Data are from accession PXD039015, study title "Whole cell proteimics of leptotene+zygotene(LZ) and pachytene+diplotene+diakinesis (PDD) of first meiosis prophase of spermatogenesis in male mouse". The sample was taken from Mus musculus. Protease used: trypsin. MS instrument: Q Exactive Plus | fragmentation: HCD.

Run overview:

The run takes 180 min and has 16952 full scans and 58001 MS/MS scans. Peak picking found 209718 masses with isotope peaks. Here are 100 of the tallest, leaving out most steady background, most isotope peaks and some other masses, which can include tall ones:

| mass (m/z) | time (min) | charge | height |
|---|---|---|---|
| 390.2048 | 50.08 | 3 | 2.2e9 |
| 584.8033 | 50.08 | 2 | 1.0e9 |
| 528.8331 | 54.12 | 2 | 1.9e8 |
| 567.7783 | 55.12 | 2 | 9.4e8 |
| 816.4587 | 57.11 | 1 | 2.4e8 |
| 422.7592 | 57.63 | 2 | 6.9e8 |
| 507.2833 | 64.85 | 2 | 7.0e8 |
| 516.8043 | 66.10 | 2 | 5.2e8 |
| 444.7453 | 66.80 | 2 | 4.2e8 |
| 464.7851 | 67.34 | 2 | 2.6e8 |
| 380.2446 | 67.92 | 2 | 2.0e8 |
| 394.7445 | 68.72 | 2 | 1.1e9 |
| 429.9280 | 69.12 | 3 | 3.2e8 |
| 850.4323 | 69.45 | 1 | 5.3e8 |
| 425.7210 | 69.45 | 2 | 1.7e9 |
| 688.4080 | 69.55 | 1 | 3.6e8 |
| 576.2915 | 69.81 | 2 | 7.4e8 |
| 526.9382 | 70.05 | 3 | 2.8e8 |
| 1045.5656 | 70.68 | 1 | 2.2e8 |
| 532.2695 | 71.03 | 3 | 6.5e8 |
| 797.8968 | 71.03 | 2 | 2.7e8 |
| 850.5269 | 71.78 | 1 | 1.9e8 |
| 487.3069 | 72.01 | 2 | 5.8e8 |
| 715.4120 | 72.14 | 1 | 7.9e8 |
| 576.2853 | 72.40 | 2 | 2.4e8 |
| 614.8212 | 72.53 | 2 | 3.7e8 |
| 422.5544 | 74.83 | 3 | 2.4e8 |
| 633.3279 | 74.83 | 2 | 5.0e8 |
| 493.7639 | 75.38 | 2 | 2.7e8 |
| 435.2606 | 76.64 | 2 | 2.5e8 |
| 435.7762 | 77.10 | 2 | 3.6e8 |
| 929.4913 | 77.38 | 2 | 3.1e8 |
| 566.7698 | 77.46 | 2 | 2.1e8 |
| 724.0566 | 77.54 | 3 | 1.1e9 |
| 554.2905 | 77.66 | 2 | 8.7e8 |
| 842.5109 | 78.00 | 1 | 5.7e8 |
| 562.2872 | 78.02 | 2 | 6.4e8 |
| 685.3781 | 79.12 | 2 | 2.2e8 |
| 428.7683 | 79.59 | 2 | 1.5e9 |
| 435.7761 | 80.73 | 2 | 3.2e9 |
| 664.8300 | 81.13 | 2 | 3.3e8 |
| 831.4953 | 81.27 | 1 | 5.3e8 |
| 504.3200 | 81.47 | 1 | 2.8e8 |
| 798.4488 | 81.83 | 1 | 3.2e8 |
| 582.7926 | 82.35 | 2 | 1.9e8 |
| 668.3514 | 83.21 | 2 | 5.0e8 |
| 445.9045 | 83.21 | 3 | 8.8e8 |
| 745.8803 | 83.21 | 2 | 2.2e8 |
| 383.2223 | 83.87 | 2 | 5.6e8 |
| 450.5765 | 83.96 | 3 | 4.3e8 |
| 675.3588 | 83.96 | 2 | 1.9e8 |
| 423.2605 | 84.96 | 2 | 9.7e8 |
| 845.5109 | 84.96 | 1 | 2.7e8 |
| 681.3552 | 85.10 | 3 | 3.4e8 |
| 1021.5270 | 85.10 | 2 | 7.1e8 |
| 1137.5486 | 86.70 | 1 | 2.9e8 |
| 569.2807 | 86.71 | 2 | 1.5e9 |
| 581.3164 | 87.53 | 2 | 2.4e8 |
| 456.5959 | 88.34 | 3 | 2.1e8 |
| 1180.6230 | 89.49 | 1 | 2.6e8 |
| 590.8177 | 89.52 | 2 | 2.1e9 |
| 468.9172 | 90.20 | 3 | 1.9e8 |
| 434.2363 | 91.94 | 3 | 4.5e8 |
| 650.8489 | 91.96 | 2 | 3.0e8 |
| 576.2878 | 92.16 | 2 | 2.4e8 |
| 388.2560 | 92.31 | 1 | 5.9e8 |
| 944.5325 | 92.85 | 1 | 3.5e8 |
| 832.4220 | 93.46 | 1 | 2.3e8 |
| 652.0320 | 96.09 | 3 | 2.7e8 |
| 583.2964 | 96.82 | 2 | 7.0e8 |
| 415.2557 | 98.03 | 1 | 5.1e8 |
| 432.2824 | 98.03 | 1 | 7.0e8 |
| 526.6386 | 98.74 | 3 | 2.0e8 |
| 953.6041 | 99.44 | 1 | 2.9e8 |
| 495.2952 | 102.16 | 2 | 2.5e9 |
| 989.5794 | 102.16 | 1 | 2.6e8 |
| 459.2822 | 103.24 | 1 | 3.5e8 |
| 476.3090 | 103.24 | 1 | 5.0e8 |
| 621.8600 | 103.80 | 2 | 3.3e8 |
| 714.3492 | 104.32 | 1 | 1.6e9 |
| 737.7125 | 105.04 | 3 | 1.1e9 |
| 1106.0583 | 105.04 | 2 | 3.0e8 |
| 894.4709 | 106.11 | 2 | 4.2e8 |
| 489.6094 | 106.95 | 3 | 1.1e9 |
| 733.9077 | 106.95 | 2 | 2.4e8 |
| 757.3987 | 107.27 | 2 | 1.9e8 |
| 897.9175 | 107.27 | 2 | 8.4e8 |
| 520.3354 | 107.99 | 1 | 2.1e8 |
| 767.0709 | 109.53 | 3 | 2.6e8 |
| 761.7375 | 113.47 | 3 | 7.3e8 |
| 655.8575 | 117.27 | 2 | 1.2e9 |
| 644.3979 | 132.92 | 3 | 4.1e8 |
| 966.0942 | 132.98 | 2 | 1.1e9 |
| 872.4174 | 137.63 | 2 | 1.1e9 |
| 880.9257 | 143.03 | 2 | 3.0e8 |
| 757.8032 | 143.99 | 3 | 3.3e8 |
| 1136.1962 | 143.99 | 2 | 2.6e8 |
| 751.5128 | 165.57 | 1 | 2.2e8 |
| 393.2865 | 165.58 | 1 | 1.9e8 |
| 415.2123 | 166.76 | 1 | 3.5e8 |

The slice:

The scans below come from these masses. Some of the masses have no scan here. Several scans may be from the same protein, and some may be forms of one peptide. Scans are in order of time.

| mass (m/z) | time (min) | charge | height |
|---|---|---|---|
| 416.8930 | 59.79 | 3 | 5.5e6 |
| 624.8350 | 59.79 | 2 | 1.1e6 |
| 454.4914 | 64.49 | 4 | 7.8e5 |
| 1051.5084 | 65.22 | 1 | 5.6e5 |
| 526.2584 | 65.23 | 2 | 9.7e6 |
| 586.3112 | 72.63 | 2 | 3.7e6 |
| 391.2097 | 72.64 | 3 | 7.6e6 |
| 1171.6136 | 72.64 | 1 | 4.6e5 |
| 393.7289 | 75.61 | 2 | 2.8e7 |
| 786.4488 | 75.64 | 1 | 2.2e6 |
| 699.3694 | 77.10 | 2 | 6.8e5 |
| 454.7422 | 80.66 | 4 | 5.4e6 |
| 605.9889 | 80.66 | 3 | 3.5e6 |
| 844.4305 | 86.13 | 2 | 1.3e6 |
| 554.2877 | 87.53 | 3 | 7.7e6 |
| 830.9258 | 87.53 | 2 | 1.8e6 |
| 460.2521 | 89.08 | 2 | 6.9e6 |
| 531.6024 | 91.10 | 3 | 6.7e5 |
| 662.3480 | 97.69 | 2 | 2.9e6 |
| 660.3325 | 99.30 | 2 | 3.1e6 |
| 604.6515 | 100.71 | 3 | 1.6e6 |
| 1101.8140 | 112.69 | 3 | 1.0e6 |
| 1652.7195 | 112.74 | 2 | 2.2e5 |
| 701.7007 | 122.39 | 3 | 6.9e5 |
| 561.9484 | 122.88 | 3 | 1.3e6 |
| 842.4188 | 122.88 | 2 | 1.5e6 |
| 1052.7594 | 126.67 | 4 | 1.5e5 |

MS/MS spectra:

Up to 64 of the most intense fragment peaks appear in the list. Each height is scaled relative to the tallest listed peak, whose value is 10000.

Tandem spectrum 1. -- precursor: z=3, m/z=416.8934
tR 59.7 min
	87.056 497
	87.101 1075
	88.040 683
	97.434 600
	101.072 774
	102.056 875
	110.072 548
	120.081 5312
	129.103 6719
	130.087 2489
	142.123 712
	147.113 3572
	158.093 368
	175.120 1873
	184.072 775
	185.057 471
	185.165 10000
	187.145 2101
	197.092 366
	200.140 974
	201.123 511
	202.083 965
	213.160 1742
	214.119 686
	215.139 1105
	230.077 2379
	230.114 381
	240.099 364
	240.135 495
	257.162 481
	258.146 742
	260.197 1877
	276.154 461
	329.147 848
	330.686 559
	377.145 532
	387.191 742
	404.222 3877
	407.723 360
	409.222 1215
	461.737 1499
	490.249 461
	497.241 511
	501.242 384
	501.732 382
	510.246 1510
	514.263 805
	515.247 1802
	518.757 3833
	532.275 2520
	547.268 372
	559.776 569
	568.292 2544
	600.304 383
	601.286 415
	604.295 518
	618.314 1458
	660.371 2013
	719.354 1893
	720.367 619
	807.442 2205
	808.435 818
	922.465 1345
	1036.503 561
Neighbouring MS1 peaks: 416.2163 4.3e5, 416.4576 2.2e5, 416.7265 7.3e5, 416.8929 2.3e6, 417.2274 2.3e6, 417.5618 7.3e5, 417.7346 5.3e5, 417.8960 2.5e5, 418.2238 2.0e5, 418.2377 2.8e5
ID: LVNDFKQQEK
Chance of being right: 0.99
From: RIKEN cDNA 1700013H16 gene (1700013H16Rik, Q9DAC5)
Fragment matches: 147.113 = y1 | 276.154 = y2 | 532.275 = y4 | 660.371 = y5 | 330.686 = y5(2+) | 807.442 = y6 | 404.222 = y6(2+) | 922.465 = y7 | 461.737 = y7(2+) | 1036.503 = y8 | 518.757 = y8(2+) | 568.292 = y9(2+) | 213.160 = b2 | 129.103 = y1-H2O | 130.087 = y1-NH3 | 258.146 = y2-H2O | 387.191 = y3-NH3 | 514.263 = y4-H2O | 515.247 = y4-NH3 | 510.246 = y8-NH3(2+) | 559.776 = y9-NH3(2+) | 185.165 = a2 | 202.083 = int. ND-CO | 214.119 = int. VN | 230.077 = int. ND | 257.162 = int. KQ | 329.147 = int. VND | 377.145 = int. NDF | 87.056 = imm(N) | 88.040 = imm(D) | 101.072 = imm(Q) | 102.056 = imm(E) | 120.081 = imm(F)

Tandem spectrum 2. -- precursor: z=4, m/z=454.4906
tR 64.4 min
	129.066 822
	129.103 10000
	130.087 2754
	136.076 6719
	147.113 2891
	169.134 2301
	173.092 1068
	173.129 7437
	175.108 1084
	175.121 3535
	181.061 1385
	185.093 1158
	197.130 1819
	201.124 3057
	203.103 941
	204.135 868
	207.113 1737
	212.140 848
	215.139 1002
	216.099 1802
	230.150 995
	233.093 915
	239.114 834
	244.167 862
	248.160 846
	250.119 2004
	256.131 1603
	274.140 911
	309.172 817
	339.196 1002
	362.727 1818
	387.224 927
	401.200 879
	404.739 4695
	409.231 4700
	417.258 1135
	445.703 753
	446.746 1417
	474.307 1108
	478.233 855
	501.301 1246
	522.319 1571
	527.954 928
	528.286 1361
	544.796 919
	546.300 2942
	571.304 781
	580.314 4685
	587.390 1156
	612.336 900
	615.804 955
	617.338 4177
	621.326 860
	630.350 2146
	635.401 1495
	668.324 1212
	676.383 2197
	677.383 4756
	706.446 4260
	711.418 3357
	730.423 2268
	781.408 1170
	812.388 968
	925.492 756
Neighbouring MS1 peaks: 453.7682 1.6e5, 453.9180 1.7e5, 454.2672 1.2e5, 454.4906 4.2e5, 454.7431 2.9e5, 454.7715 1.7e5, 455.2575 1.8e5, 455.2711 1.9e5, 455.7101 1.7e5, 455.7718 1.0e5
ID: SQQLKDEGAQLAENKR
Chance of being right: 0.90
From: Tetratricopeptide repeat protein 33 (Ttc33, Q9D6K7)
Fragment matches: 175.121 = y1 | 417.258 = y3 | 546.300 = y4 | 617.338 = y5 | 309.172 = y5(2+) | 730.423 = y6 | 615.804 = y11(2+) | 216.099 = b2 | 528.286 = y4-H2O | 812.388 = b7-NH3
Likely interfering peptide: TTALIPHR (2+, m/z 454.77): 203.103 = b2 | 274.140 = b3 | 387.224 = b4 | 409.231 = y3 | 522.319 = y4 | 635.401 = y5

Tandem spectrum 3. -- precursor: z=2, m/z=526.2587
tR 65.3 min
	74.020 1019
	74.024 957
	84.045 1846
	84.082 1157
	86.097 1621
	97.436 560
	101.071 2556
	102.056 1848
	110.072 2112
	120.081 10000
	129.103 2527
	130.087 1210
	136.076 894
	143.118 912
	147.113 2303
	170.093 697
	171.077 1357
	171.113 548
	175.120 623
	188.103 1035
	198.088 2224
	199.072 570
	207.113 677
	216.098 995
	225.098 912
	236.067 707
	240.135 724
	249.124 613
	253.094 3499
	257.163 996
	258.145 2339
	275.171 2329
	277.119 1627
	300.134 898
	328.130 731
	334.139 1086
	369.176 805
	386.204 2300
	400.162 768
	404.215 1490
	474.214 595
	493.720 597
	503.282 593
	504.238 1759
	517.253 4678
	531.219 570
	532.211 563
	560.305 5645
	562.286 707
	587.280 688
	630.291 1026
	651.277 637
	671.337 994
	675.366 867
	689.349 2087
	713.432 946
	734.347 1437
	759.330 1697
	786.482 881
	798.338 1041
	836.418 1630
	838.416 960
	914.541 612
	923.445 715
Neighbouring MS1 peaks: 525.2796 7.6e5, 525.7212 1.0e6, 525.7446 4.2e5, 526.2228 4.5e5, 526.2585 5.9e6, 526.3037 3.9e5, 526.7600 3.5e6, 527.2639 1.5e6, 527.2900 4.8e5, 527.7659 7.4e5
ID: QSFEGVEQK
Chance of being right: 0.99
From: RIKEN cDNA 1700013H16 gene (1700013H16Rik, Q9DAC5)
Fragment matches: 147.113 = y1 | 275.171 = y2 | 404.215 = y3 | 503.282 = y4 | 560.305 = y5 | 689.349 = y6 | 836.418 = y7 | 923.445 = y8 | 216.098 = b2 | 129.103 = y1-H2O | 130.087 = y1-NH3 | 257.163 = y2-H2O | 258.145 = y2-NH3 | 386.204 = y3-H2O | 671.337 = y6-H2O | 198.088 = b2-H2O | 199.072 = b2-NH3 | 531.219 = b5-H2O | 532.211 = b5-NH3 | 630.291 = b6-H2O | 759.330 = b7-H2O | 101.071 = a1 | 188.103 = a2 | 517.253 = precursor-H2O(2+) | 249.124 = int. FE-CO | 277.119 = int. FE | 334.139 = int. FEG | 84.045 = imm(E-H2O) | 84.082 = imm(K-NH3) | 102.056 = imm(E) | 120.081 = imm(F)

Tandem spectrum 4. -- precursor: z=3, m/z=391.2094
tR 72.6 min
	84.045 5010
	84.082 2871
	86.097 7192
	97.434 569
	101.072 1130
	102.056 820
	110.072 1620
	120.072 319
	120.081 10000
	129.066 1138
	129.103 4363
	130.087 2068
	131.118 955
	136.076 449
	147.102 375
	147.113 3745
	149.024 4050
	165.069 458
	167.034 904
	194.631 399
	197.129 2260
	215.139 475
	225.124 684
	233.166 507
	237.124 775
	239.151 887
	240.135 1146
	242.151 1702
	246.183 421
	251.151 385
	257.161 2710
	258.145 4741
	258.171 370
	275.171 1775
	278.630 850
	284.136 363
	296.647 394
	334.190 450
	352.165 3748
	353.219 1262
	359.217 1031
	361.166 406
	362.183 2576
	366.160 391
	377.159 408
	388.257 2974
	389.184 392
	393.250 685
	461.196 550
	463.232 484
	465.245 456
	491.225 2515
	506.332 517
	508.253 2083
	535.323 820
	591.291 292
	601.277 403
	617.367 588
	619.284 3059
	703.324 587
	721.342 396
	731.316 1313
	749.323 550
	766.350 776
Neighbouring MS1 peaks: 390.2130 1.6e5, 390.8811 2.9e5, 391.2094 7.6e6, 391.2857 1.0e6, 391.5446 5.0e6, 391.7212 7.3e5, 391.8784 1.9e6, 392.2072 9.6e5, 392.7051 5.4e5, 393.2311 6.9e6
ID: EIHEQFLQK
Chance of being right: 0.99
From: RIKEN cDNA 1700013H16 gene (1700013H16Rik, Q9DAC5)
Fragment matches: 147.113 = y1 | 275.171 = y2 | 388.257 = y3 | 194.631 = y3(2+) | 535.323 = y4 | 465.245 = y7(2+) | 129.103 = y1-H2O | 130.087 = y1-NH3 | 257.161 = y2-H2O | 258.145 = y2-NH3 | 225.124 = b2-H2O | 362.183 = b3-H2O | 491.225 = b4-H2O | 619.284 = b5-H2O | 766.350 = b6-H2O | 102.056 = a1 | 215.139 = a2 | 242.151 = int. LQ | 251.151 = int. IH | 508.253 = int. IHEQ | 84.045 = imm(E-H2O) | 84.082 = imm(K-NH3) | 86.097 = imm(L/I) | 101.072 = imm(Q) | 110.072 = imm(H) | 120.081 = imm(F)

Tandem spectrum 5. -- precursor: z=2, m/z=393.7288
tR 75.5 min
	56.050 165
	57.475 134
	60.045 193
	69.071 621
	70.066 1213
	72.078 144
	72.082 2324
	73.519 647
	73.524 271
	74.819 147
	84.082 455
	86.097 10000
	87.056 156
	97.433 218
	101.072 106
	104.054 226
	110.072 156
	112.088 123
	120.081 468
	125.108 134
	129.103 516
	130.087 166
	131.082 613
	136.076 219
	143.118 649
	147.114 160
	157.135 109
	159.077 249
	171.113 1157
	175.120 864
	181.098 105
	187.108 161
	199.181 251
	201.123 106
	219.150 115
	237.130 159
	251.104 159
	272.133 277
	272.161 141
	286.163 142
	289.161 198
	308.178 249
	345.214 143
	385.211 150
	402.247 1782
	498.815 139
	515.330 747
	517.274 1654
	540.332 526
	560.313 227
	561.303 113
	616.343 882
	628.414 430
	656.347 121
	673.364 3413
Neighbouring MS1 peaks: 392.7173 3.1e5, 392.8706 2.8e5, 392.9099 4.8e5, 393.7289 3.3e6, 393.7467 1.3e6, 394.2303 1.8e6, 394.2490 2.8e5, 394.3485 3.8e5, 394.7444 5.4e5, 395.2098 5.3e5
ID: IGVDINR
Chance of being right: 0.98
From: RIKEN cDNA 1700013H16 gene (1700013H16Rik, Q9DAC5)
Fragment matches: 175.120 = y1 | 289.161 = y2 | 402.247 = y3 | 517.274 = y4 | 616.343 = y5 | 673.364 = y6 | 171.113 = b2 | 385.211 = b4 | 272.133 = y2-NH3 | 143.118 = a2 | 72.082 = imm(V) | 86.097 = imm(L/I) | 87.056 = imm(N) | 112.088 = imm(R-NH3)

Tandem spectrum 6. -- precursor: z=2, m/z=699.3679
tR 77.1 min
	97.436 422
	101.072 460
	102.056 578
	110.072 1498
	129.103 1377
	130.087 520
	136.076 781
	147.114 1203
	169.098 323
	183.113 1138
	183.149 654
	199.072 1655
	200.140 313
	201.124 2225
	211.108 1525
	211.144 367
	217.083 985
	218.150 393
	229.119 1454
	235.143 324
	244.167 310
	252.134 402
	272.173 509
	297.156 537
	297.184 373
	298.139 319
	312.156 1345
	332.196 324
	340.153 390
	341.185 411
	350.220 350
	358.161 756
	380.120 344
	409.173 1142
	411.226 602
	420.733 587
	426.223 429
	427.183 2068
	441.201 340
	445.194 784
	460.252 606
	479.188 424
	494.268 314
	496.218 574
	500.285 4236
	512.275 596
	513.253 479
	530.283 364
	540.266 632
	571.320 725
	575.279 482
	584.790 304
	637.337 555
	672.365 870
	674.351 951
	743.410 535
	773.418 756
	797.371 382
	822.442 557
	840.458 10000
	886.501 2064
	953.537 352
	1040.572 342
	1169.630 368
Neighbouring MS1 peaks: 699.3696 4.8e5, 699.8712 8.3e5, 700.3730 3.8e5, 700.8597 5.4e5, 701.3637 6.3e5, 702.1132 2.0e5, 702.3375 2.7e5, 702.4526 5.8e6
ID: EVESLPATAPAQGK
Chance of being right: 0.99
From: Disks large-associated protein 5 (Dlgap5, Q8K4R9)
Fragment matches: 147.114 = y1 | 332.196 = y3 | 500.285 = y5 | 571.320 = y6 | 672.365 = y7 | 743.410 = y8 | 840.458 = y9 | 420.733 = y9(2+) | 953.537 = y10 | 1040.572 = y11 | 1169.630 = y12 | 229.119 = b2 | 358.161 = b3 | 445.194 = b4 | 129.103 = y1-H2O | 130.087 = y1-NH3 | 822.442 = y9-H2O | 512.275 = y11-NH3(2+) | 211.108 = b2-H2O | 340.153 = b3-H2O | 427.183 = b4-H2O | 540.266 = b5-H2O | 102.056 = a1 | 201.124 = a2 | 169.098 = int. PA | 183.149 = int. LP-CO | 199.072 = int. ES-H2O | 211.144 = int. LP | 217.083 = int. ES | 297.156 = int. PAQ | 341.185 = int. PATA | 101.072 = imm(Q)

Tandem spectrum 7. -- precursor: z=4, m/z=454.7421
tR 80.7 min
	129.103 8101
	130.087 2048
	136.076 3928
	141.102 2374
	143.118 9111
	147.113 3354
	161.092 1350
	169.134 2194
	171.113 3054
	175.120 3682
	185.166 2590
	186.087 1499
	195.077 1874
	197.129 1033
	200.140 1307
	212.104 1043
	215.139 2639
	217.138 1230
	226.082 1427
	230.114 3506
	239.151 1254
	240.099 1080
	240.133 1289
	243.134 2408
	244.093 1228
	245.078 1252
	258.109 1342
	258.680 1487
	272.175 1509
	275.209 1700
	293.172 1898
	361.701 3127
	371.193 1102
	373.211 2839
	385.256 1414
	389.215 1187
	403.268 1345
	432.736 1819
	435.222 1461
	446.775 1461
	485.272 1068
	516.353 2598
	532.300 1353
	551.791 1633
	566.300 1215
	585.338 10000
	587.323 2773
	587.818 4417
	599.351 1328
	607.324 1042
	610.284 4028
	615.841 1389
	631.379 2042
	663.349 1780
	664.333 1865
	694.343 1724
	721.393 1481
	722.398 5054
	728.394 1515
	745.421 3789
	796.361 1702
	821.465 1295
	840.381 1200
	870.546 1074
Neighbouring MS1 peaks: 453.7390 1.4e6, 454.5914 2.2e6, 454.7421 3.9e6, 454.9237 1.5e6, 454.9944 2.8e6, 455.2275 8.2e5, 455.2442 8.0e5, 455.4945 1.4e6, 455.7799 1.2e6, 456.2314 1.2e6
ID: TQNELKDEINDLQKK
Chance of being right: 0.99
From: RIKEN cDNA 1700013H16 gene (1700013H16Rik, Q9DAC5)
Fragment matches: 147.113 = y1 | 275.209 = y2 | 403.268 = y3 | 516.353 = y4 | 258.680 = y4(2+) | 631.379 = y5 | 745.421 = y6 | 373.211 = y6(2+) | 551.791 = y9(2+) | 615.841 = y10(2+) | 230.114 = b2 | 129.103 = y1-H2O | 130.087 = y1-NH3 | 385.256 = y3-H2O | 728.394 = y6-NH3 | 485.272 = y8-H2O(2+) | 607.324 = y10-NH3(2+) | 212.104 = b2-H2O

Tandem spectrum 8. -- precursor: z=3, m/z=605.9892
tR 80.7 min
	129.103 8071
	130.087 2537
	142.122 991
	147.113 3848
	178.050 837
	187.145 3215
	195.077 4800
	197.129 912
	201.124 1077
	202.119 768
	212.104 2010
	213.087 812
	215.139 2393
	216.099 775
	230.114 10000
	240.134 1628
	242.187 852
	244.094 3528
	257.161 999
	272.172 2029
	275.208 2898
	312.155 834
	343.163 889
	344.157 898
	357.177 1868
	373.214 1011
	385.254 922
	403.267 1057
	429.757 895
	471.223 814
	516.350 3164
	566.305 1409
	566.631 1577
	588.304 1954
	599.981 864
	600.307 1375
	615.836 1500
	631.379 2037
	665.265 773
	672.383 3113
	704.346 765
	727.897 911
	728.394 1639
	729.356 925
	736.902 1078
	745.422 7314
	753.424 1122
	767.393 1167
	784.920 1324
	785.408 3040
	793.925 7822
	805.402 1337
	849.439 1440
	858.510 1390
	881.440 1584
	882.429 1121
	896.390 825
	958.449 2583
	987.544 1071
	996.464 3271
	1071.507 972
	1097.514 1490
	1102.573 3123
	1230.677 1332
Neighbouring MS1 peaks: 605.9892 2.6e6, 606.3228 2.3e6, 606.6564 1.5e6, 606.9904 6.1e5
Same neutral mass as scan 7, in a different charge state and at about the same time. The peaks in common include scan 7's y1, y2, y3, y4, y5, y6, y6(2+) and y10(2+).
ID: TQNELKDEINDLQKK
Chance of being right: 0.99
From: RIKEN cDNA 1700013H16 gene (1700013H16Rik, Q9DAC5)
Fragment matches: 147.113 = y1 | 275.208 = y2 | 403.267 = y3 | 516.350 = y4 | 631.379 = y5 | 745.422 = y6 | 373.214 = y6(2+) | 858.510 = y7 | 429.757 = y7(2+) | 987.544 = y8 | 1102.573 = y9 | 1230.677 = y10 | 615.836 = y10(2+) | 672.383 = y11(2+) | 736.902 = y12(2+) | 793.925 = y13(2+) | 230.114 = b2 | 344.157 = b3 | 958.449 = b8 | 129.103 = y1-H2O | 130.087 = y1-NH3 | 385.254 = y3-H2O | 728.394 = y6-NH3 | 727.897 = y12-H2O(2+) | 784.920 = y13-H2O(2+) | 785.408 = y13-NH3(2+) | 849.439 = y14-NH3(2+) | 212.104 = b2-H2O | 213.087 = b2-NH3 | 202.119 = a2 | 599.981 = precursor-H2O(3+) | 600.307 = precursor-NH3(3+) | 216.099 = int. NE-CO | 242.187 = int. LK | 244.094 = int. NE | 257.161 = int. QK | 343.163 = int. IND | 357.177 = int. NEL | 471.223 = int. NDLQ

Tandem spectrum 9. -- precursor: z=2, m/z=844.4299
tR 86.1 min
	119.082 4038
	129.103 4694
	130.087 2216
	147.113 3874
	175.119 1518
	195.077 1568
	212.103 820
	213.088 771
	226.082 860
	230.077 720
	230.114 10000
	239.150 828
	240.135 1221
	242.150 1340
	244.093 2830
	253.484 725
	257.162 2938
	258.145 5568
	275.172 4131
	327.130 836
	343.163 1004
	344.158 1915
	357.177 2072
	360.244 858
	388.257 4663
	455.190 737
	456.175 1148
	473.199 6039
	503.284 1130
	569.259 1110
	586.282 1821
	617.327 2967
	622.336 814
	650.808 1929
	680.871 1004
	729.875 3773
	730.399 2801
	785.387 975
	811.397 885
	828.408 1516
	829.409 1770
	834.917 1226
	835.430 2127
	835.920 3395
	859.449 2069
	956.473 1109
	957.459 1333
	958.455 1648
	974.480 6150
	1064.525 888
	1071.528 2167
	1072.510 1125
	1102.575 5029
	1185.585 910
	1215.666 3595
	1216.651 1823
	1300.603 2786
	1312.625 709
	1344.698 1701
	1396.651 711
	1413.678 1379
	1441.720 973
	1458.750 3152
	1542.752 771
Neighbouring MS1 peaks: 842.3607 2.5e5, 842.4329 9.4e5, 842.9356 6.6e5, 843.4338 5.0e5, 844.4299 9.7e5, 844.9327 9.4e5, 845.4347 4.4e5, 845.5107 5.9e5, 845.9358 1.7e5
Relative to scan 7, the neutral mass is about 128.09 Da lighter. Shared peaks include that scan's b2 and y1. Moved by the same mass: scan 7's y3 to 275.172 (y2 here), y4 to 388.257 (y3 here), y5 to 503.284 (y4 here), y6 to 617.327 (y5 here).
ID: TQNELKDEINDLQK
Chance of being right: 0.99
From: RIKEN cDNA 1700013H16 gene (1700013H16Rik, Q9DAC5)
Fragment matches: 147.113 = y1 | 275.172 = y2 | 388.257 = y3 | 503.284 = y4 | 617.327 = y5 | 730.399 = y6 | 859.449 = y7 | 974.480 = y8 | 1102.575 = y9 | 1215.666 = y10 | 1344.698 = y11 | 1458.750 = y12 | 729.875 = y12(2+) | 230.114 = b2 | 344.158 = b3 | 473.199 = b4 | 586.282 = b5 | 829.409 = b7 | 958.455 = b8 | 1071.528 = b9 | 1185.585 = b10 | 1300.603 = b11 | 650.808 = b11(2+) | 1413.678 = b12 | 129.103 = y1-H2O | 130.087 = y1-NH3 | 257.162 = y2-H2O | 258.145 = y2-NH3 | 956.473 = y8-H2O | 957.459 = y8-NH3 | 1441.720 = y12-NH3 | 785.387 = y13-NH3(2+) | 212.103 = b2-H2O | 213.088 = b2-NH3 | 327.130 = b3-NH3 | 455.190 = b4-H2O | 456.175 = b4-NH3 | 569.259 = b5-NH3 | 811.397 = b7-H2O | 1396.651 = b12-NH3 | 835.430 = precursor-H2O(2+) | 835.920 = precursor-NH3(2+) | 226.082 = int. NE-H2O | 230.077 = int. ND | 242.150 = int. LQ | 244.093 = int. NE | 343.163 = int. IND | 357.177 = int. NEL

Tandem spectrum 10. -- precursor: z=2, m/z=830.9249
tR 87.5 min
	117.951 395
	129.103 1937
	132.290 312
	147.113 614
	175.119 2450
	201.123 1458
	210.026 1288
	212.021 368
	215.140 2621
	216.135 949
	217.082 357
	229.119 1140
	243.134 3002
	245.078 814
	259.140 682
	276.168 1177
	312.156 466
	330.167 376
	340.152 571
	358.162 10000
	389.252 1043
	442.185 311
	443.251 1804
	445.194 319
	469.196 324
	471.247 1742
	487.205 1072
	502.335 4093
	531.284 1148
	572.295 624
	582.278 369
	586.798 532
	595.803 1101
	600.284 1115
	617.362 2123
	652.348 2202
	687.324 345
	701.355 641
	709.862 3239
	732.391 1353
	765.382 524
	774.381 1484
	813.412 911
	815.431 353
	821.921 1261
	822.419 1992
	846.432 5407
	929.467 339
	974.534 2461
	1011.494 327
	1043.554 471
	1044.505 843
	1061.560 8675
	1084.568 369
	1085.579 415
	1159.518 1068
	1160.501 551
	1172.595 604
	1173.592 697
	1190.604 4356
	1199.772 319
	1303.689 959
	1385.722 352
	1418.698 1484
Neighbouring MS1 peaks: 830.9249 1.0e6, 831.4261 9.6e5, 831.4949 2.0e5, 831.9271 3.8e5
ID: LEDLESKNDDLLTR
Chance of being right: 0.99
From: RIKEN cDNA 1700013H16 gene (1700013H16Rik, Q9DAC5)
Fragment matches: 175.119 = y1 | 276.168 = y2 | 389.252 = y3 | 502.335 = y4 | 617.362 = y5 | 732.391 = y6 | 846.432 = y7 | 974.534 = y8 | 1061.560 = y9 | 531.284 = y9(2+) | 1190.604 = y10 | 595.803 = y10(2+) | 1303.689 = y11 | 652.348 = y11(2+) | 709.862 = y12(2+) | 774.381 = y13(2+) | 243.134 = b2 | 358.162 = b3 | 471.247 = b4 | 600.284 = b5 | 687.324 = b6 | 929.467 = b8 | 1159.518 = b10 | 259.140 = y2-NH3 | 1043.554 = y9-H2O | 1172.595 = y10-H2O | 586.798 = y10-H2O(2+) | 701.355 = y12-NH3(2+) | 765.382 = y13-H2O(2+) | 340.152 = b3-H2O | 582.278 = b5-H2O | 215.140 = a2 | 330.167 = a3 | 443.251 = a4 | 572.295 = a5 | 821.921 = precursor-H2O(2+) | 822.419 = precursor-NH3(2+) | 201.123 = int. DL-CO | 216.135 = int. SK | 217.082 = int. ES | 229.119 = int. DL | 245.078 = int. ED | 445.194 = int. DLES | 487.205 = int. EDLE | 1173.592 = y10-H2O 13C

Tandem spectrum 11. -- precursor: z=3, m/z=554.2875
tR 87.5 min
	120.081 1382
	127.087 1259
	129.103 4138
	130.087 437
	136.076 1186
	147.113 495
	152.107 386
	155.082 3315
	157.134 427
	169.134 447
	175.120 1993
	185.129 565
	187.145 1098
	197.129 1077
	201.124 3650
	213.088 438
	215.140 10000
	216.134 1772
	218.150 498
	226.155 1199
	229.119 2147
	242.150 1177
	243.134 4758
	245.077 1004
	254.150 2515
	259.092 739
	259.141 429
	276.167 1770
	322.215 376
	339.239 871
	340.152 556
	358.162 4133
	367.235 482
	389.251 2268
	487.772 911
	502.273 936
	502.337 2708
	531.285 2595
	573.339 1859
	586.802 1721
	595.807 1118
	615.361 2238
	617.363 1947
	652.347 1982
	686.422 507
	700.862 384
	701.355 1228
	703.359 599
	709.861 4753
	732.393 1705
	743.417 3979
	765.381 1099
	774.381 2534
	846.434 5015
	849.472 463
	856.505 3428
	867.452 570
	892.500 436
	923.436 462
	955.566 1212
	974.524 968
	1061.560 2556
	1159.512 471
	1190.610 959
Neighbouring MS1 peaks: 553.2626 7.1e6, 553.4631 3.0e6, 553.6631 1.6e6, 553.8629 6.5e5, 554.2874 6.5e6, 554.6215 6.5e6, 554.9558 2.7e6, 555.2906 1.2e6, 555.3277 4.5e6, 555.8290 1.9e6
Same neutral mass as scan 10, in a different charge state and at about the same time. The peaks in common include scan 10's y8, y9, y9(2+), y10, y10(2+), y11(2+), y12(2+) and y13(2+).
ID: LEDLESKNDDLLTR
Chance of being right: 0.99
From: RIKEN cDNA 1700013H16 gene (1700013H16Rik, Q9DAC5)
Fragment matches: 175.120 = y1 | 276.167 = y2 | 389.251 = y3 | 502.337 = y4 | 617.363 = y5 | 732.393 = y6 | 846.434 = y7 | 974.524 = y8 | 487.772 = y8(2+) | 1061.560 = y9 | 531.285 = y9(2+) | 1190.610 = y10 | 595.807 = y10(2+) | 652.347 = y11(2+) | 709.861 = y12(2+) | 774.381 = y13(2+) | 243.134 = b2 | 358.162 = b3 | 1159.512 = b10 | 259.141 = y2-NH3 | 586.802 = y10-H2O(2+) | 700.862 = y12-H2O(2+) | 701.355 = y12-NH3(2+) | 765.381 = y13-H2O(2+) | 340.152 = b3-H2O | 215.140 = a2 | 201.124 = int. DL-CO | 216.134 = int. SK | 229.119 = int. DL | 245.077 = int. ED

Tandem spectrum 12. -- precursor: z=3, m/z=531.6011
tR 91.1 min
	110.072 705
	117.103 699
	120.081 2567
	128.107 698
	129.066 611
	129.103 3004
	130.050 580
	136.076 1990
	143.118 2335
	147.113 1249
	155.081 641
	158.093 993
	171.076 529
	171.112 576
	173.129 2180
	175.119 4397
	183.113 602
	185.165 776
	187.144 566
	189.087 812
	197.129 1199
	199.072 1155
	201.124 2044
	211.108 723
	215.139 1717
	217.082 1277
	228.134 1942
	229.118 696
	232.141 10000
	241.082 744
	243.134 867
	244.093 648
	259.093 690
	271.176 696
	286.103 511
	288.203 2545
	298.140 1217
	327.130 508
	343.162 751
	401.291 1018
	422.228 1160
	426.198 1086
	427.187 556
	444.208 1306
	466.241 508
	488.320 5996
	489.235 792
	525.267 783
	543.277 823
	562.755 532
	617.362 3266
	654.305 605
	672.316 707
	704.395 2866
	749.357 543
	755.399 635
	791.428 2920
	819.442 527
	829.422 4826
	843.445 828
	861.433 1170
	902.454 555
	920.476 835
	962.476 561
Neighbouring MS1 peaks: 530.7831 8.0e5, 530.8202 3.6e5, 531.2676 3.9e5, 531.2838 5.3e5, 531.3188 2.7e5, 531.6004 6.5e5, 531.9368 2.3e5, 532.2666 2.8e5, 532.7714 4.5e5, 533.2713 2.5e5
ID: VQDTVEESSESILR isolated at M+1
Chance of being right: 0.99
From: Tyrosine-protein phosphatase non-receptor type 2 (Ptpn2, Q06180)
Fragment matches: 175.119 = y1 | 288.203 = y2 | 401.291 = y3 | 488.320 = y4 | 617.362 = y5 | 704.395 = y6 | 791.428 = y7 | 920.476 = y8 | 228.134 = b2 | 343.162 = b3 | 444.208 = b4 | 543.277 = b5 | 672.316 = b6 | 158.093 = y1-NH3 | 271.176 = y2-NH3 | 902.454 = y8-H2O | 211.108 = b2-NH3 | 426.198 = b4-H2O | 427.187 = b4-NH3 | 654.305 = b6-H2O

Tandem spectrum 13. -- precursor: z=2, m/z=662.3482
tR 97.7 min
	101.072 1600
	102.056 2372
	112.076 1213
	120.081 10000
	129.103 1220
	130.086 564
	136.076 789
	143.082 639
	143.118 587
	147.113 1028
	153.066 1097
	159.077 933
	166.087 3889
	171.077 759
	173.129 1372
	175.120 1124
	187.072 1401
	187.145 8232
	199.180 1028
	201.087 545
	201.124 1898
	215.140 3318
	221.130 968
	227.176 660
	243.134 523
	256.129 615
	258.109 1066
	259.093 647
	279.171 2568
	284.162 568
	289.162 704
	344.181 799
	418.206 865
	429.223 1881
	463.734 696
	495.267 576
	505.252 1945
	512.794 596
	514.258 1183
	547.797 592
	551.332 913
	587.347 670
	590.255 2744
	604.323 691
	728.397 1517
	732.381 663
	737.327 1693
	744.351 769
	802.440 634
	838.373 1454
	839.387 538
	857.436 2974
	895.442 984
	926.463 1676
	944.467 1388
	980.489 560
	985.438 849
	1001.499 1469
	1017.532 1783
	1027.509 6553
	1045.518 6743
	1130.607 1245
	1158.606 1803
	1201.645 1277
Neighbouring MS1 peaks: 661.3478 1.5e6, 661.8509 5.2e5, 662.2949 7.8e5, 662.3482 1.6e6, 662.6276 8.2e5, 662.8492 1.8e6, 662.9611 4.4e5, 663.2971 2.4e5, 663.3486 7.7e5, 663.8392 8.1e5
ID: ILRESEESTLF
Chance of being right: 0.99
From: RIKEN cDNA 1700013H16 gene (1700013H16Rik, Q9DAC5)
Fragment matches: 166.087 = y1 | 279.171 = y2 | 227.176 = b2 | 728.397 = b6 | 857.436 = b7 | 429.223 = b7(2+) | 944.467 = b8 | 1045.518 = b9 | 1158.606 = b10 | 926.463 = b8-H2O | 463.734 = b8-H2O(2+) | 1027.509 = b9-H2O | 514.258 = b9-H2O(2+) | 199.180 = a2 | 1130.607 = a10 | 187.145 = int. TL-CO | 215.140 = int. TL | 259.093 = int. EE | 102.056 = imm(E) | 120.081 = imm(F)

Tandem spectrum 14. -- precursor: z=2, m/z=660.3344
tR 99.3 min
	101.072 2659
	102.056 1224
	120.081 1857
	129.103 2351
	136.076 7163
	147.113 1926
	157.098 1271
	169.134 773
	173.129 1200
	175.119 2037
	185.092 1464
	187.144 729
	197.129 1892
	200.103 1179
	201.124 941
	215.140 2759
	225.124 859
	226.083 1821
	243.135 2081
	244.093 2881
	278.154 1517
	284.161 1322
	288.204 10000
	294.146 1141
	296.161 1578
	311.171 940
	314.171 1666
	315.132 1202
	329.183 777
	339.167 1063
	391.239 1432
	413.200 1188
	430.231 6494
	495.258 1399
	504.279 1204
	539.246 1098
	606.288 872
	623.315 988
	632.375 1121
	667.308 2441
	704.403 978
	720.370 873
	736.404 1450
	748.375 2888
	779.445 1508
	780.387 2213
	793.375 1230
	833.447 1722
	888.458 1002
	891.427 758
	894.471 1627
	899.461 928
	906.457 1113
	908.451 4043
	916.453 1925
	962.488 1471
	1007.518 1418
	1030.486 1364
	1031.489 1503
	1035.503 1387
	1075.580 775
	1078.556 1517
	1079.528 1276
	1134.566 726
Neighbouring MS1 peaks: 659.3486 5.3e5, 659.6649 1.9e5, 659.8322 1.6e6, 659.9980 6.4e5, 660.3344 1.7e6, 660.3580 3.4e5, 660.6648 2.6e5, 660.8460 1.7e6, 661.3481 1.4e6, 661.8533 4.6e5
ID: SPVELFTDPGEK isolated at M+1
Chance of being right: 0.99
From: RIKEN cDNA 1700013H16 gene (1700013H16Rik, Q9DAC5)
Fragment matches: 147.113 = y1 | 430.231 = y4 | 793.375 = y7 | 906.457 = y8 | 1035.503 = y9 | 1134.566 = y10 | 185.092 = b2 | 284.161 = b3 | 413.200 = b4 | 129.103 = y1-H2O | 157.098 = a2 | 102.056 = imm(E) | 120.081 = imm(F)

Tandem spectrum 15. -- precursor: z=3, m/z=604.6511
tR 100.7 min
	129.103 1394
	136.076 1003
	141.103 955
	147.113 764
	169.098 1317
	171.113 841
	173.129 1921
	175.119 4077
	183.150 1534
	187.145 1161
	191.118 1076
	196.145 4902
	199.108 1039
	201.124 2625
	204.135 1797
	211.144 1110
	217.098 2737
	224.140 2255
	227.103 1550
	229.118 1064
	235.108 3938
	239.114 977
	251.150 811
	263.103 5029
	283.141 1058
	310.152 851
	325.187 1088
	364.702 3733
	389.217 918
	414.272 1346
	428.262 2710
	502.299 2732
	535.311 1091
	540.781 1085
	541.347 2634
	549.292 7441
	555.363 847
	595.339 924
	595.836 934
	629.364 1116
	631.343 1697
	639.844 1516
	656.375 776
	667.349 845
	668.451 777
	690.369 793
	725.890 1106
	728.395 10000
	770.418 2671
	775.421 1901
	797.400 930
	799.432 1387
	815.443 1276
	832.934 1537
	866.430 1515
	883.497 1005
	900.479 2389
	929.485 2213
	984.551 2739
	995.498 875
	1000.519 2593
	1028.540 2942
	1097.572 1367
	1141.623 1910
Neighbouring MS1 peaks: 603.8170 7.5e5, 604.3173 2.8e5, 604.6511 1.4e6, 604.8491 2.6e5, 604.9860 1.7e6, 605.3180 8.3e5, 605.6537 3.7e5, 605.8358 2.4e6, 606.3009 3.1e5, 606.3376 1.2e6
ID: FDVATHLQTAPELVDR
Chance of being right: 0.99
From: Probable U3 small nucleolar RNA-associated protein 11 (Utp11, Q9CZJ1)
Fragment matches: 175.119 = y1 | 389.217 = y3 | 502.299 = y4 | 631.343 = y5 | 728.395 = y6 | 364.702 = y6(2+) | 799.432 = y7 | 900.479 = y8 | 1028.540 = y9 | 1141.623 = y10 | 639.844 = y11(2+) | 690.369 = y12(2+) | 725.890 = y13(2+) | 775.421 = y14(2+) | 832.934 = y15(2+) | 263.103 = b2 | 995.498 = b9-H2O | 235.108 = a2 | 310.152 = int. ATH

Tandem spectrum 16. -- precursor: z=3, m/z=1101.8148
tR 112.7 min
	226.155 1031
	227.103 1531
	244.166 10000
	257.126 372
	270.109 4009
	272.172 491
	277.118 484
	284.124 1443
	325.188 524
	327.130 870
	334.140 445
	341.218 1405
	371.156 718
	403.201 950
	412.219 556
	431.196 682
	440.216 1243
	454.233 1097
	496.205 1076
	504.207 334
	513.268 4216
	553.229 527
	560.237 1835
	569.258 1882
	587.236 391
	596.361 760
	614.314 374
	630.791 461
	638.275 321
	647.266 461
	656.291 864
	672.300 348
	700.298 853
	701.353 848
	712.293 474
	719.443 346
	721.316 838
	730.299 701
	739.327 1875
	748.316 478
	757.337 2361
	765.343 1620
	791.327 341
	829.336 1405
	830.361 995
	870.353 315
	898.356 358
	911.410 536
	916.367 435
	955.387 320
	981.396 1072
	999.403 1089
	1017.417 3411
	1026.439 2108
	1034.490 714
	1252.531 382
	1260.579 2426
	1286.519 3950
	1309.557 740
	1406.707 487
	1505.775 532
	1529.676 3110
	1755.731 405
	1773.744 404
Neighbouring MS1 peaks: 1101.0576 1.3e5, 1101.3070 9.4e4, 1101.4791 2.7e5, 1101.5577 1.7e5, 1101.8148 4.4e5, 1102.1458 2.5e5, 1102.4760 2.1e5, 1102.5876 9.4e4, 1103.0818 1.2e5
ID: DPGGLESTPGDPEGFESTPGDPEGFESTPGDPK isolated at M+1
Chance of being right: 0.99
From: RIKEN cDNA 1700013H16 gene (1700013H16Rik, Q9DAC5)
Fragment matches: 244.166 = y2 | 513.268 = y5 | 614.314 = y6 | 701.353 = y7 | 1034.490 = y10 | 1260.579 = y12 | 630.791 = y12(2+) | 1529.676 = y15 | 765.343 = y15(2+) | 270.109 = b3 | 327.130 = b4 | 440.216 = b5 | 569.258 = b6 | 656.291 = b7 | 757.337 = b8 | 911.410 = b10 | 1026.439 = b11 | 1252.531 = b13 | 1309.557 = b14 | 1773.744 = b18 | 226.155 = y2-H2O | 638.275 = b7-H2O | 739.327 = b8-H2O | 1755.731 = b18-H2O | 412.219 = a5 | 227.103 = int. PE | 277.118 = int. FE | 284.124 = int. PEG | 325.188 = int. PGGL | 334.140 = int. EGF | 371.156 = int. TPGD | 431.196 = int. PEGF | 454.233 = int. PGGLE | 496.205 = int. PGDPE | 553.229 = int. PGDPEG | 560.237 = int. PEGFE | 647.266 = int. PEGFES

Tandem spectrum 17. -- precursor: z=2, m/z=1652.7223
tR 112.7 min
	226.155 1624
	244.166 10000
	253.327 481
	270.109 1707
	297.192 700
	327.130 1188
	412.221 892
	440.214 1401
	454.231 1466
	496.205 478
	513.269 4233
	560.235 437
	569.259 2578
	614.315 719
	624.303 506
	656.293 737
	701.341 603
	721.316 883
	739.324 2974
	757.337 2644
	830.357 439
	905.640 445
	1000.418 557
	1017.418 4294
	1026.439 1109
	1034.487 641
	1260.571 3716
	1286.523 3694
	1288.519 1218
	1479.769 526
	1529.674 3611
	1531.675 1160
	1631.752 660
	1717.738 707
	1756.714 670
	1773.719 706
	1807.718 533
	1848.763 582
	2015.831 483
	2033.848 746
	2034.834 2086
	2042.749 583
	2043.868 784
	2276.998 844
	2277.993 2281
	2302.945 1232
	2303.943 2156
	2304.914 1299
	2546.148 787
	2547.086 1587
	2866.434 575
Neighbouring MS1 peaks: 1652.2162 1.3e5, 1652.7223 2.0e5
ID: DPGGLESTPGDPEGFESTPGDPEGFESTPGDPK isolated at M+2
Chance of being right: 0.90
From: RIKEN cDNA 1700013H16 gene (1700013H16Rik, Q9DAC5)
Fragment matches: 244.166 = y2 | 513.269 = y5 | 614.315 = y6 | 701.341 = y7 | 1034.487 = y10 | 1260.571 = y12 | 1529.674 = y15 | 1717.738 = y17 | 2276.998 = y22 | 270.109 = b3 | 327.130 = b4 | 440.214 = b5 | 569.259 = b6 | 656.293 = b7 | 757.337 = b8 | 1026.439 = b11 | 226.155 = y2-H2O | 2033.848 = y20-NH3 | 739.324 = b8-H2O | 412.221 = a5 | 454.231 = int. PGGLE | 496.205 = int. PGDPE | 560.235 = int. PEGFE | 2277.993 = y22 13C

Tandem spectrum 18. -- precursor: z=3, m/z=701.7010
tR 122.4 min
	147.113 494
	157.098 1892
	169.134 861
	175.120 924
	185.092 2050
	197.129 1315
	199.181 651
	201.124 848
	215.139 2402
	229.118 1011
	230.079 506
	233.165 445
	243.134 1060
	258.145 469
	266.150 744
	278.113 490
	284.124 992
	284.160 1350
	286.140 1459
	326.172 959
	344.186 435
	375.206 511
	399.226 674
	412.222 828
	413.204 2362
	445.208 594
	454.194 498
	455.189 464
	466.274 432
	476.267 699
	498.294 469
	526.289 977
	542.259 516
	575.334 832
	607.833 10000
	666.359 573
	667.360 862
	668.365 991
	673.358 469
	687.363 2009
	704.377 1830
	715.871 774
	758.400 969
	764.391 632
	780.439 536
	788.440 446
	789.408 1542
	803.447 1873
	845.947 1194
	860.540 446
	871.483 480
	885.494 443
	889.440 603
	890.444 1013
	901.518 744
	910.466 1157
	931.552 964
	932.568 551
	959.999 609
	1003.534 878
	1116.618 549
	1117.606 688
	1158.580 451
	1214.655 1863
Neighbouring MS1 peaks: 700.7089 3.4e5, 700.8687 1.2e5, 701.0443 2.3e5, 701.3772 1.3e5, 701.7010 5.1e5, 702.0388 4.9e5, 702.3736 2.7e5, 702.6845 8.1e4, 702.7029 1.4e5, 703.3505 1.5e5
ID: SPVELFTDPGEKVEVMLGR
Chance of being right: 0.99
From: RIKEN cDNA 1700013H16 gene (1700013H16Rik, Q9DAC5)
Fragment matches: 175.120 = y1 | 476.267 = y4 | 575.334 = y5 | 704.377 = y6 | 803.447 = y7 | 466.274 = y8(2+) | 1117.606 = y10 | 1214.655 = y11 | 607.833 = y11(2+) | 715.871 = y13(2+) | 789.408 = y14(2+) | 845.947 = y15(2+) | 910.466 = y16(2+) | 959.999 = y17(2+) | 185.092 = b2 | 284.160 = b3 | 413.204 = b4 | 526.289 = b5 | 673.358 = b6 | 889.440 = b8 | 266.150 = b3-H2O | 157.098 = a2 | 498.294 = a5 | 169.134 = int. PV-CO | 197.129 = int. PV | 201.124 = int. VE-CO | 215.139 = int. EL-CO | 229.118 = int. VE | 243.134 = int. EL | 258.145 = int. EK | 284.124 = int. PGE | 326.172 = int. PVE | 412.222 = int. PGEK

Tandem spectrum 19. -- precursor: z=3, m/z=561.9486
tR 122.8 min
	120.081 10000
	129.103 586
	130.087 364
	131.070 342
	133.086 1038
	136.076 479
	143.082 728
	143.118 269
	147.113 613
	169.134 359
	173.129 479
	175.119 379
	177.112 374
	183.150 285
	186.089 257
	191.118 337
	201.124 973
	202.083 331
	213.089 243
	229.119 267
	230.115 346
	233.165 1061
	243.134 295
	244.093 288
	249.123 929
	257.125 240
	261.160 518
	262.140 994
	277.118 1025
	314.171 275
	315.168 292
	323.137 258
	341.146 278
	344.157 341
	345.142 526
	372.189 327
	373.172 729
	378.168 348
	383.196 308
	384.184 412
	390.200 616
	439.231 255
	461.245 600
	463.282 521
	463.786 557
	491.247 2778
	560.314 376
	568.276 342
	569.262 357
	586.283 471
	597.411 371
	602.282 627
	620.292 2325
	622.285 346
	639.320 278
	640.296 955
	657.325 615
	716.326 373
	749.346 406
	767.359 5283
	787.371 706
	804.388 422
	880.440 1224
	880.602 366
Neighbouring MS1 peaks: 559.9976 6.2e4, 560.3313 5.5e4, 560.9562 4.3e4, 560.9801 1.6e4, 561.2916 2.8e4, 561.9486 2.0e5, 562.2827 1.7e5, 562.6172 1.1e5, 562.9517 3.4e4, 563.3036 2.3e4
ID: AANSLEAFIFETQDK
Chance of being right: 0.99
From: Hypoxia up-regulated protein 1 (Hyou1, Q9JKR6)
Fragment matches: 147.113 = y1 | 262.140 = y2 | 390.200 = y3 | 491.247 = y4 | 620.292 = y5 | 767.359 = y6 | 384.184 = y6(2+) | 880.440 = y7 | 143.082 = b2 | 257.125 = b3 | 344.157 = b4 | 586.283 = b6 | 657.325 = b7 | 804.388 = b8 | 129.103 = y1-H2O | 130.087 = y1-NH3 | 372.189 = y3-H2O | 373.172 = y3-NH3 | 602.282 = y5-H2O | 749.346 = y6-H2O | 439.231 = b5-H2O | 568.276 = b6-H2O | 569.262 = b6-NH3 | 639.320 = b7-H2O | 640.296 = b7-NH3 | 787.371 = b8-NH3 | 173.129 = int. SL-CO | 186.089 = int. AN | 201.124 = int. SL | 202.083 = int. NS | 230.115 = int. TQ | 233.165 = int. FI-CO | 243.134 = int. LE | 244.093 = int. QD | 249.123 = int. FE-CO | 261.160 = int. FI | 277.118 = int. FE | 314.171 = int. LEA | 315.168 = int. NSL | 345.142 = int. TQD | 378.168 = int. FET | 120.081 = imm(F)

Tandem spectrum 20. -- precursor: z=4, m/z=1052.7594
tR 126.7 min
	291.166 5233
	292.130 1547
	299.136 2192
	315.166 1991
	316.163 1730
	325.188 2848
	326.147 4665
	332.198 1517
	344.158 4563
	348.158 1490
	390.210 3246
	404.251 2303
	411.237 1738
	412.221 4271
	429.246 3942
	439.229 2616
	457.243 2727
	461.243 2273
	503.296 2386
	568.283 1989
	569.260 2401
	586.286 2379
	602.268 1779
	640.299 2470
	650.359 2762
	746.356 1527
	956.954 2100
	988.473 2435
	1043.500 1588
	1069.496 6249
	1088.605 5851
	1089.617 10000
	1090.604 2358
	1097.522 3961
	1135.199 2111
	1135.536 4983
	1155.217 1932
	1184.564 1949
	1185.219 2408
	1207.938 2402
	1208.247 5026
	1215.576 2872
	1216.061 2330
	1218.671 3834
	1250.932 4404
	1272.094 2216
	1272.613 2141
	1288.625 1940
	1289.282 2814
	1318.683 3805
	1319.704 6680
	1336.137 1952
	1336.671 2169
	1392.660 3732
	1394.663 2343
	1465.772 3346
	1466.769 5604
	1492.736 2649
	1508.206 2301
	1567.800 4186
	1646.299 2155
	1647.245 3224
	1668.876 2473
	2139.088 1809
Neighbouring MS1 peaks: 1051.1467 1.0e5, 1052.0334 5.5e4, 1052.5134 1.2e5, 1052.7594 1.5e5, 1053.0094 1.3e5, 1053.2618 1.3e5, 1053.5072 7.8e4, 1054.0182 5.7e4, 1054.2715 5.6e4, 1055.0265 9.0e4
ID: AANSLEAFIFETQDKLYQ[+0.9840]PEYQEVSTEEQREEISGK
Chance of being right: 0.50
Alternative assignments: AANSLEAFIFETQDKLYQPEYQEVSTEEQREEISGK isolated at M+1 (confidence 0.25)
From: Hypoxia up-regulated protein 1 (Hyou1, Q9JKR6), if the peptide is right
Fragment matches for the leading candidate: 291.166 = y3 | 404.251 = y4 | 1392.660 = y12 | 746.356 = y13(2+) | 1069.496 = y18(2+) | 1272.094 = y21(2+) | 1336.137 = y22(2+) | 1508.206 = y25(2+) | 1135.536 = y28(3+) | 1184.564 = y29(3+) | 1208.247 = y30(3+) | 344.158 = b4 | 457.243 = b5 | 586.286 = b6 | 326.147 = b4-H2O | 439.229 = b5-H2O | 569.260 = b6-NH3 | 640.299 = b7-NH3 | 316.163 = a4 | 429.246 = a5 | 315.166 = int. NSL | 332.198 = int. AFI | 348.158 = int. EAF | 461.243 = int. LEAF

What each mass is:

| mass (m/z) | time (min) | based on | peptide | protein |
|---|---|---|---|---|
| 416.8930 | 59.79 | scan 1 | LVNDFKQQEK | RIKEN cDNA 1700013H16 gene (Q9DAC5) |
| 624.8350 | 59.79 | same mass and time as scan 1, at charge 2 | LVNDFKQQEK | RIKEN cDNA 1700013H16 gene (Q9DAC5) |
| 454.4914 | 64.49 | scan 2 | SQQLKDEGAQLAENKR | Ttc33 |
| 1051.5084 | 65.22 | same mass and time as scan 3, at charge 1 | QSFEGVEQK | RIKEN cDNA 1700013H16 gene (Q9DAC5) |
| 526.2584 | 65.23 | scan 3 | QSFEGVEQK | RIKEN cDNA 1700013H16 gene (Q9DAC5) |
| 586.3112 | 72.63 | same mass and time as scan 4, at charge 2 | EIHEQFLQK | RIKEN cDNA 1700013H16 gene (Q9DAC5) |
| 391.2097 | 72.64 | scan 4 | EIHEQFLQK | RIKEN cDNA 1700013H16 gene (Q9DAC5) |
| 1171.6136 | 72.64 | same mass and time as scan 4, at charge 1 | EIHEQFLQK | RIKEN cDNA 1700013H16 gene (Q9DAC5) |
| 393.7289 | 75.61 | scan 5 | IGVDINR | RIKEN cDNA 1700013H16 gene (Q9DAC5) |
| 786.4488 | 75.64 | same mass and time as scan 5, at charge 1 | IGVDINR | RIKEN cDNA 1700013H16 gene (Q9DAC5) |
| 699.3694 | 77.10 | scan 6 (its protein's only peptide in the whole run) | EVESLPATAPAQGK | Dlgap5 (rests on one peptide) |
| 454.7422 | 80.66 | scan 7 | TQNELKDEINDLQKK | RIKEN cDNA 1700013H16 gene (Q9DAC5) |
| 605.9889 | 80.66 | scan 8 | TQNELKDEINDLQKK | RIKEN cDNA 1700013H16 gene (Q9DAC5) |
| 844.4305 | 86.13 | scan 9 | TQNELKDEINDLQK | RIKEN cDNA 1700013H16 gene (Q9DAC5) |
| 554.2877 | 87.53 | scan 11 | LEDLESKNDDLLTR | RIKEN cDNA 1700013H16 gene (Q9DAC5) |
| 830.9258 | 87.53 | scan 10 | LEDLESKNDDLLTR | RIKEN cDNA 1700013H16 gene (Q9DAC5) |
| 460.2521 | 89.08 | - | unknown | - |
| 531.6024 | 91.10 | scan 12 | VQDTVEESSESILR isolated at M+1 | Ptpn2 |
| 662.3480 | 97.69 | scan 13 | ILRESEESTLF | RIKEN cDNA 1700013H16 gene (Q9DAC5) |
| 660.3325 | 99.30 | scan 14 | SPVELFTDPGEK isolated at M+1 | RIKEN cDNA 1700013H16 gene (Q9DAC5) |
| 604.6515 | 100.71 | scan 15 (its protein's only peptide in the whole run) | FDVATHLQTAPELVDR | Utp11 (rests on one peptide) |
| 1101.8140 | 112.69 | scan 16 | DPGGLESTPGDPEGFESTPGDPEGFESTPGDPK isolated at M+1 | RIKEN cDNA 1700013H16 gene (Q9DAC5) |
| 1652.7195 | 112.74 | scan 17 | DPGGLESTPGDPEGFESTPGDPEGFESTPGDPK isolated at M+2 | RIKEN cDNA 1700013H16 gene (Q9DAC5) |
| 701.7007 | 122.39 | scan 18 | SPVELFTDPGEKVEVMLGR | RIKEN cDNA 1700013H16 gene (Q9DAC5) |
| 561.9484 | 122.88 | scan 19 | AANSLEAFIFETQDK | Hyou1 |
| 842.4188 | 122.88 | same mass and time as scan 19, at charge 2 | AANSLEAFIFETQDK | Hyou1 |
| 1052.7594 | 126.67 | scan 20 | AANSLEAFIFETQDKLYQ[+0.9840]PEYQEVSTEEQREEISGK (uncertain) | Hyou1, if the peptide is right |

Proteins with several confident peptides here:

- Scans 1, 3, 4, 5, 7, 8, 9, 10, 11, 13, 14, 16, 17 and 18: 11 peptides of RIKEN cDNA 1700013H16 gene (1700013H16Rik, Q9DAC5). These scans cover residues 28-60, 124-149, 164-172, 216-225 and 243-291 of its 291 residues.